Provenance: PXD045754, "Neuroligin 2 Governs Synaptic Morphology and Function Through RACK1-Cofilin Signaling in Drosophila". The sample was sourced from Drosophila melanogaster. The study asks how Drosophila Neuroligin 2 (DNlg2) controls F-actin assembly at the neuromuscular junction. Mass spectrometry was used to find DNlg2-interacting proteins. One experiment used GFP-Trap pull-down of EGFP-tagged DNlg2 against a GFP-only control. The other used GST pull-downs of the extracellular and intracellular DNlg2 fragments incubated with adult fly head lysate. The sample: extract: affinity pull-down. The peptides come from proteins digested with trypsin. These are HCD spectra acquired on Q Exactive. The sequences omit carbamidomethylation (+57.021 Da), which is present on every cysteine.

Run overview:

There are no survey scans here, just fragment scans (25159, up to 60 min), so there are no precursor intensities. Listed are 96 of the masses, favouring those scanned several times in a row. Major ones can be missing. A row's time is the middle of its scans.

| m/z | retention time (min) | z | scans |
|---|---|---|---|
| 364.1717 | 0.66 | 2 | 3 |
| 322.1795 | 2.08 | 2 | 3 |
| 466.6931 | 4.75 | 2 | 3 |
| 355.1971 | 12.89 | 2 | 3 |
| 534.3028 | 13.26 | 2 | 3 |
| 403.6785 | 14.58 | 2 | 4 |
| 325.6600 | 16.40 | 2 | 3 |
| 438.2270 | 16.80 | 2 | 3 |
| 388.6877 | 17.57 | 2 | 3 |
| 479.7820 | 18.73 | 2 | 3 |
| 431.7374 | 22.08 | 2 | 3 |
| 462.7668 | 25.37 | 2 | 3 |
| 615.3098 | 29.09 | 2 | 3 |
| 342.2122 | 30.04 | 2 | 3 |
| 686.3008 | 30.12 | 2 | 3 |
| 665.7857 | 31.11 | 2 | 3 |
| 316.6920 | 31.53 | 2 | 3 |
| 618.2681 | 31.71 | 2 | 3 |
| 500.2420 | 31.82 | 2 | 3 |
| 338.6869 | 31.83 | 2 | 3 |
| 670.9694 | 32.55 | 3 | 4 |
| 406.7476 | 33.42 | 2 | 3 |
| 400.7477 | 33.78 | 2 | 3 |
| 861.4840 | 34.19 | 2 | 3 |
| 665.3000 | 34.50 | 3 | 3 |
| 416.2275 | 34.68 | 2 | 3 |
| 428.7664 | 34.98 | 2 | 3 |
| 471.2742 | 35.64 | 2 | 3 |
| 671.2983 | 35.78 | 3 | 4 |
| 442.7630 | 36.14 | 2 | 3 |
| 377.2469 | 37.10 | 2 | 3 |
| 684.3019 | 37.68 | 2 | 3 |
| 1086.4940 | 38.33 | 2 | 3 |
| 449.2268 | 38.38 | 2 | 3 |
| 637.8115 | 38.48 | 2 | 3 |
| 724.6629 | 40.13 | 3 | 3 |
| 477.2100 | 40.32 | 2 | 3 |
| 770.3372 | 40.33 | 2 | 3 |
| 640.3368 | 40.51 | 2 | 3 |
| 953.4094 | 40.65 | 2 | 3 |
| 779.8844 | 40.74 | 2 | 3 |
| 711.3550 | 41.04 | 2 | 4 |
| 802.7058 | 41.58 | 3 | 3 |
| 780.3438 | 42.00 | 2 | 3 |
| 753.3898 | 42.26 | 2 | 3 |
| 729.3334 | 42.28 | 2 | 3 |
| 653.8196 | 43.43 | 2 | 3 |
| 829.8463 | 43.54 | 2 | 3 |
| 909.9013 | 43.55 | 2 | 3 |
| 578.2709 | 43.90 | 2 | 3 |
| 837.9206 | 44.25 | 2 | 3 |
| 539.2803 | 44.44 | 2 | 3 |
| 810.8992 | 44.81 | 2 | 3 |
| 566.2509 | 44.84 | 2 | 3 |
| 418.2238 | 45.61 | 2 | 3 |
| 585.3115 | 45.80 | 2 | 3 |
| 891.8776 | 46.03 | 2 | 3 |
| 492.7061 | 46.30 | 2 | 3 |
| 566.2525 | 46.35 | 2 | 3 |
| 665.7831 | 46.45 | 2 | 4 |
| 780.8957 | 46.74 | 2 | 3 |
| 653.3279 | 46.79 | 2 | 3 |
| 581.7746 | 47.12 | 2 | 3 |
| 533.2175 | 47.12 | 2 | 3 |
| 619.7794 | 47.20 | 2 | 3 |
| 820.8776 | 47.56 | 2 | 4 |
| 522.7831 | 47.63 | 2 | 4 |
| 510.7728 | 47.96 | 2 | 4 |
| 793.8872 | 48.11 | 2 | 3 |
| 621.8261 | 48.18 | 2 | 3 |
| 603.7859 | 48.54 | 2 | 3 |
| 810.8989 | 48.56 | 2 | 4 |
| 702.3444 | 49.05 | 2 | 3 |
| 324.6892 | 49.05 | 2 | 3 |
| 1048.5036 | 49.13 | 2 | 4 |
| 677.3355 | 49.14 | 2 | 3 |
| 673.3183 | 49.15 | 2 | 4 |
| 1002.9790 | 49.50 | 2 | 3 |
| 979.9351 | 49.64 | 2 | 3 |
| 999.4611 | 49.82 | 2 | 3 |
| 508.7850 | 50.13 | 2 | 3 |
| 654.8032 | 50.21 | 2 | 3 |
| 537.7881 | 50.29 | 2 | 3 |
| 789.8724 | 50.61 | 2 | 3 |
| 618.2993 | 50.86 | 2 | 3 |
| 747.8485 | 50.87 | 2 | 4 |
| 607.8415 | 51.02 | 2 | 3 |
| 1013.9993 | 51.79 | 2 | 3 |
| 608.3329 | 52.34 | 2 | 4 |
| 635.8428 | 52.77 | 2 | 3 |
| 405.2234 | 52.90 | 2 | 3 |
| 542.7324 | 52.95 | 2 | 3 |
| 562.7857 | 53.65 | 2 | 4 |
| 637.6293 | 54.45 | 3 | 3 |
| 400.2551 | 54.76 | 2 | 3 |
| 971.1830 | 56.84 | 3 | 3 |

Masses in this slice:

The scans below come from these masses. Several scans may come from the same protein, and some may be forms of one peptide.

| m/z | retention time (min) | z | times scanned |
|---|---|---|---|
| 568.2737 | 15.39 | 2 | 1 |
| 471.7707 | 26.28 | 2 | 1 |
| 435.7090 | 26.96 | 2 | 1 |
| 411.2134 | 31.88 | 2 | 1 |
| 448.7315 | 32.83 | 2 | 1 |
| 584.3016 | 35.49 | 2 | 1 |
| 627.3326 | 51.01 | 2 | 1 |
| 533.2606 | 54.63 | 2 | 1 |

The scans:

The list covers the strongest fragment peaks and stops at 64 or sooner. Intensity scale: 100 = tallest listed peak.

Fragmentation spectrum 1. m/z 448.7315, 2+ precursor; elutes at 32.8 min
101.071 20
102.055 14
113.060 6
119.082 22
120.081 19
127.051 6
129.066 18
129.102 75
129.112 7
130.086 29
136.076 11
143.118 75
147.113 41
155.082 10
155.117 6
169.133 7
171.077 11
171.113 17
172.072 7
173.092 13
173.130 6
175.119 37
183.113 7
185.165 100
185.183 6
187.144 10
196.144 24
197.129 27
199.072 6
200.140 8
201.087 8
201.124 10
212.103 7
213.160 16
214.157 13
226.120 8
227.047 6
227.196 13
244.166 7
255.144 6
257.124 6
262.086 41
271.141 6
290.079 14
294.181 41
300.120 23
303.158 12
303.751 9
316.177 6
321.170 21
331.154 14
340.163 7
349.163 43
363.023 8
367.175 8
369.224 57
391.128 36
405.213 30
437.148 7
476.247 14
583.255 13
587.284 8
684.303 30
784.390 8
Matched peaks: 147.113 -> y1; 294.181 -> y2; 583.255 -> y4; 684.303 -> y5; 213.160 -> b2; 129.102 -> y1-H2O; 130.086 -> y1-NH3; 405.213 -> y3-H2O; 185.165 -> a2; 391.128 -> internal-TCE; 437.148 -> internal-CEF; 102.055 -> imm(E); 120.081 -> imm(F)
Peptide call: LVTCEFK [60%]

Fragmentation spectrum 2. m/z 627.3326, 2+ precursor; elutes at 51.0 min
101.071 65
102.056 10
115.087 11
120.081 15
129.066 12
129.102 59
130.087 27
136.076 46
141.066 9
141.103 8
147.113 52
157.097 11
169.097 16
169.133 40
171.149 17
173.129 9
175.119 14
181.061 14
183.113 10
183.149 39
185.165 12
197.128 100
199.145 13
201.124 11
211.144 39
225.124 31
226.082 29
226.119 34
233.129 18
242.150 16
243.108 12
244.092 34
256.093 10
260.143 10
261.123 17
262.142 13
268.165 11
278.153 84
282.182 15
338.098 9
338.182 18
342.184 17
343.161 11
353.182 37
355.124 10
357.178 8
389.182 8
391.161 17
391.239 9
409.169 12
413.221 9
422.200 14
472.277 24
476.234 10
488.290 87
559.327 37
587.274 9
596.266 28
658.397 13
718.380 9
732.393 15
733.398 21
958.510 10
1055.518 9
Matched peaks: 147.113 -> y1; 278.153 -> y2; 391.239 -> y3; 488.290 -> y4; 559.327 -> y5; 658.397 -> y6; 225.124 -> b2; 353.182 -> b3; 596.266 -> b5; 129.102 -> y1-H2O; 130.087 -> y1-NH3; 260.143 -> y2-H2O; 261.123 -> y2-NH3; 197.128 -> a2; 268.165 -> internal-VAP; 282.182 -> internal-API; 342.184 -> internal-PIM; 343.161 -> internal-NEV; 413.221 -> internal-APIM; 101.071 -> imm(Q); 102.056 -> imm(E)
Peptide call: [-17.0265]-QLQNEVAPIMK [99%]

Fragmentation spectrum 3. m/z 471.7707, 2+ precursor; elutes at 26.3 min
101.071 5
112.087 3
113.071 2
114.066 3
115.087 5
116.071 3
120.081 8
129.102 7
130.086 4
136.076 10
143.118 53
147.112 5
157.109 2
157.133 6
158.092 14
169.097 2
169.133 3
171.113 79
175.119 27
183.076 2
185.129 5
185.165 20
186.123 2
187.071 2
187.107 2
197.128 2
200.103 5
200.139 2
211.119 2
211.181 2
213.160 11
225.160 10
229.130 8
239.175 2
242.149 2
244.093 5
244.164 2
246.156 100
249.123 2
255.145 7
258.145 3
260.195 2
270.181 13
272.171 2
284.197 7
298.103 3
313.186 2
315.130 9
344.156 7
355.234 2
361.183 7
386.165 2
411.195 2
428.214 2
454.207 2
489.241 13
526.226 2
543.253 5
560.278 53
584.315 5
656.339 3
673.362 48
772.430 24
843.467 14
Matched peaks: 175.119 -> y1; 246.156 -> y2; 361.183 -> y3; 489.241 -> y4; 560.278 -> y5; 673.362 -> y6; 772.430 -> y7; 843.467 -> y8; 171.113 -> b2; 270.181 -> b3; 157.109 -> y1-H2O; 158.092 -> y1-NH3; 229.130 -> y2-NH3; 344.156 -> y3-NH3; 543.253 -> y5-NH3; 656.339 -> y6-NH3; 143.118 -> a2; 157.133 -> internal-LA-CO; 185.129 -> internal-LA; 185.165 -> internal-VL-CO; 187.071 -> internal-DA; 200.103 -> internal-AQ; 213.160 -> internal-VL; 244.093 -> internal-QD; 284.197 -> internal-AVL; 313.186 -> internal-LAQ; 315.130 -> internal-AQD; 355.234 -> internal-AVLA; 386.165 -> internal-AQDA; 428.214 -> internal-LAQD; 101.071 -> imm(Q); 112.087 -> imm(R-NH3)
Peptide call: VAVLAQDAR [99%]

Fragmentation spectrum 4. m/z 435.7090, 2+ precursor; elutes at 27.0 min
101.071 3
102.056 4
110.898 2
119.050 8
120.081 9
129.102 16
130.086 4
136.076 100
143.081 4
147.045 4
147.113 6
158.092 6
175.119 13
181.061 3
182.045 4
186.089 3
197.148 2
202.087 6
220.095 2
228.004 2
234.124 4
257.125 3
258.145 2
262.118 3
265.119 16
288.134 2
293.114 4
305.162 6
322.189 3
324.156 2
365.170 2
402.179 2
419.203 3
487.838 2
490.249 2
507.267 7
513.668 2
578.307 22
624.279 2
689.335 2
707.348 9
Matched peaks: 175.119 -> y1; 322.189 -> y2; 507.267 -> y4; 578.307 -> y5; 707.348 -> y6; 293.114 -> b2; 158.092 -> y1-NH3; 305.162 -> y2-NH3; 419.203 -> y3-NH3; 689.335 -> y6-H2O; 265.119 -> a2; 143.081 -> internal-AA; 186.089 -> internal-AN; 234.124 -> internal-NF-CO; 257.125 -> internal-AAN; 262.118 -> internal-NF; 102.056 -> imm(E); 120.081 -> imm(F); 136.076 -> imm(Y)
Peptide call: YEAANFR [99%]

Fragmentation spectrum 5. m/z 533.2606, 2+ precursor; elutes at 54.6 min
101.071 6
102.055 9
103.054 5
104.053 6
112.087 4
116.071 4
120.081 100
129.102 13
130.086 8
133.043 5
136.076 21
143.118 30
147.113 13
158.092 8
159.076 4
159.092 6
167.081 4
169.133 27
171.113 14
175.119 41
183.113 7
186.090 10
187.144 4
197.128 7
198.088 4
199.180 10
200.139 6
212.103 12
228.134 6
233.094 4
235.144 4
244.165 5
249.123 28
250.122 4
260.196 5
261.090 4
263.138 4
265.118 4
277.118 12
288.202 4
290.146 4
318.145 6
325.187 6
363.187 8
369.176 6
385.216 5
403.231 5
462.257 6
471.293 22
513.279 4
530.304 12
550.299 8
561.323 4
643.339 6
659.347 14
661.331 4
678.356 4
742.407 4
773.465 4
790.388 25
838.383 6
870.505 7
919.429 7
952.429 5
Matched peaks: 175.119 -> y1; 290.146 -> y2; 403.231 -> y3; 550.299 -> y4; 678.356 -> y5; 838.383 -> y6; 952.429 -> y7; 228.134 -> b2; 158.092 -> y1-NH3; 385.216 -> y3-H2O; 661.331 -> y5-NH3; 200.139 -> a2; 101.071 -> imm(Q); 112.087 -> imm(R-NH3); 120.081 -> imm(F); 133.043 -> imm(C(cam))
Peptide call: INCQFLDR [99%]
Probably mixed in: FEMEQNLR, 2+, precursor 533.75. Ions: 277.118 -> b2; 288.202 -> y2; 530.304 -> y4; 659.347 -> y5; 790.388 -> y6; 919.429 -> y7

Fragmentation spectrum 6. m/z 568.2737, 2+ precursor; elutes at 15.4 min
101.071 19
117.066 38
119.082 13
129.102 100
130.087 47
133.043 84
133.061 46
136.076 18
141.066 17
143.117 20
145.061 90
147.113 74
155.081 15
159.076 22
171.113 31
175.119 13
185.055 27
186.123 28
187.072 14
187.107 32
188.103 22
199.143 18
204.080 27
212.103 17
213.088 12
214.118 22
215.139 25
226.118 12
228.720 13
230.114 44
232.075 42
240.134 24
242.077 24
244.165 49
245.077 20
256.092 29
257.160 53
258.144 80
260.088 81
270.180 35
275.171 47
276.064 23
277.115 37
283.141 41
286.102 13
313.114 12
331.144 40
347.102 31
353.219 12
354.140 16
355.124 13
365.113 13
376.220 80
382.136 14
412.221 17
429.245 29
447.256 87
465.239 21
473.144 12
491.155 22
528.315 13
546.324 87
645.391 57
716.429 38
Matched peaks: 147.113 -> y1; 275.171 -> y2; 376.220 -> y3; 447.256 -> y4; 546.324 -> y5; 645.391 -> y6; 716.429 -> y7; 145.061 -> b2; 260.088 -> b3; 491.155 -> b5; 129.102 -> y1-H2O; 130.087 -> y1-NH3; 257.160 -> y2-H2O; 258.144 -> y2-NH3; 429.245 -> y4-H2O; 528.315 -> y5-H2O; 242.077 -> b3-H2O; 473.144 -> b5-H2O; 117.066 -> a2; 143.117 -> internal-AV-CO; 171.113 -> internal-AV; 199.143 -> internal-VV; 204.080 -> internal-CA-CO; 212.103 -> internal-TQ-H2O; 230.114 -> internal-TQ; 232.075 -> internal-CA; 270.180 -> internal-AVV; 276.064 -> internal-DC; 331.144 -> internal-CAV; 347.102 -> internal-DCA; 101.071 -> imm(Q); 133.043 -> imm(C(cam))
Peptide call: SGDCAVVATQK [99%]

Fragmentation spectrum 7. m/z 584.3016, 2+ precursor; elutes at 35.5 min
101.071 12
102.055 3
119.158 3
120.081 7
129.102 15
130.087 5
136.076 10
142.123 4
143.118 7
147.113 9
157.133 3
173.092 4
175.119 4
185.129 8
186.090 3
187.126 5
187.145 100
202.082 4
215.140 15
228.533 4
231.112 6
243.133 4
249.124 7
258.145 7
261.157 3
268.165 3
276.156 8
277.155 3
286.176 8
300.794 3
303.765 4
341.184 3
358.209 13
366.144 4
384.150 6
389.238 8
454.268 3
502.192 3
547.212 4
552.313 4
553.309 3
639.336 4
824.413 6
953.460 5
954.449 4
Matched peaks: 147.113 -> y1; 276.156 -> y2; 389.238 -> y3; 552.313 -> y4; 639.336 -> y5; 824.413 -> y7; 953.460 -> y8; 215.140 -> b2; 129.102 -> y1-H2O; 130.087 -> y1-NH3; 258.145 -> y2-H2O; 187.145 -> a2; 202.082 -> internal-NS; 243.133 -> internal-LE; 277.155 -> internal-YL; 102.055 -> imm(E); 136.076 -> imm(Y)
Peptide call: TLEANSYLEK [90%]

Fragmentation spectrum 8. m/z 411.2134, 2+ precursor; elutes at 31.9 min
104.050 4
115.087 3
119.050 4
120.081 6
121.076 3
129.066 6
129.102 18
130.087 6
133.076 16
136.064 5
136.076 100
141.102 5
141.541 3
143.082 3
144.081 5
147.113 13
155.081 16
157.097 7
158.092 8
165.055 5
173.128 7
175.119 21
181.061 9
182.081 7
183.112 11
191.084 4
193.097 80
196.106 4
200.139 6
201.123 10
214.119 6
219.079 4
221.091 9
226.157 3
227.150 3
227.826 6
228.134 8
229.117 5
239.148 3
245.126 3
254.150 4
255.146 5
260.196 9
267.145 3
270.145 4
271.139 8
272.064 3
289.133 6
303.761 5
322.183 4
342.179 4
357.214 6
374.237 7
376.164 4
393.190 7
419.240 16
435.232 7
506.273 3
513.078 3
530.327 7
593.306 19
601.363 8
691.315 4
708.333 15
Matched peaks: 175.119 -> y1; 393.190 -> y3; 506.273 -> y4; 593.306 -> y5; 708.333 -> y6; 229.117 -> b2; 158.092 -> y1-NH3; 289.133 -> y2-NH3; 376.164 -> y3-NH3; 245.126 -> y4-NH3 2+; 201.123 -> a2; 104.050 -> imm(M)
Peptide call: IDSLSMR [90%]

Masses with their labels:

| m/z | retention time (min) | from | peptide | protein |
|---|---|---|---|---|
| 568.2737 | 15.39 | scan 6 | SGDCAVVATQK | Prosalpha1 |
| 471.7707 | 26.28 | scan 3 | VAVLAQDAR | LanB2 |
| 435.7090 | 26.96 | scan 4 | YEAANFR | Prosalpha1 |
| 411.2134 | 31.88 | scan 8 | IDSLSMR | eIF3e |
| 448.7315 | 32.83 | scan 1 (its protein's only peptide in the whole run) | LVTCEFK (uncertain) | vib, if the peptide is right (rests on one peptide) |
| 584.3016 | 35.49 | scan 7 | TLEANSYLEK | Prosalpha1 |
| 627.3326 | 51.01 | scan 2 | [-17.0265]-QLQNEVAPIMK | eIF3e |
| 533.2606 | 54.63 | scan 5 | INCQFLDR | eIF3e |

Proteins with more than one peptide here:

- Scans 2, 5 and 8: 3 peptides of Eukaryotic translation initiation factor 3 subunit E (eIF3e, O77410). These scans cover residues 9-16, 84-94 and 402-408 of its 435 residues.
- Scans 4, 6 and 7: 3 peptides of Proteasome subunit alpha type-6 (Prosalpha1, Q9XZJ4). These scans cover residues 44-54, 96-102 and 172-181 of its 244 residues.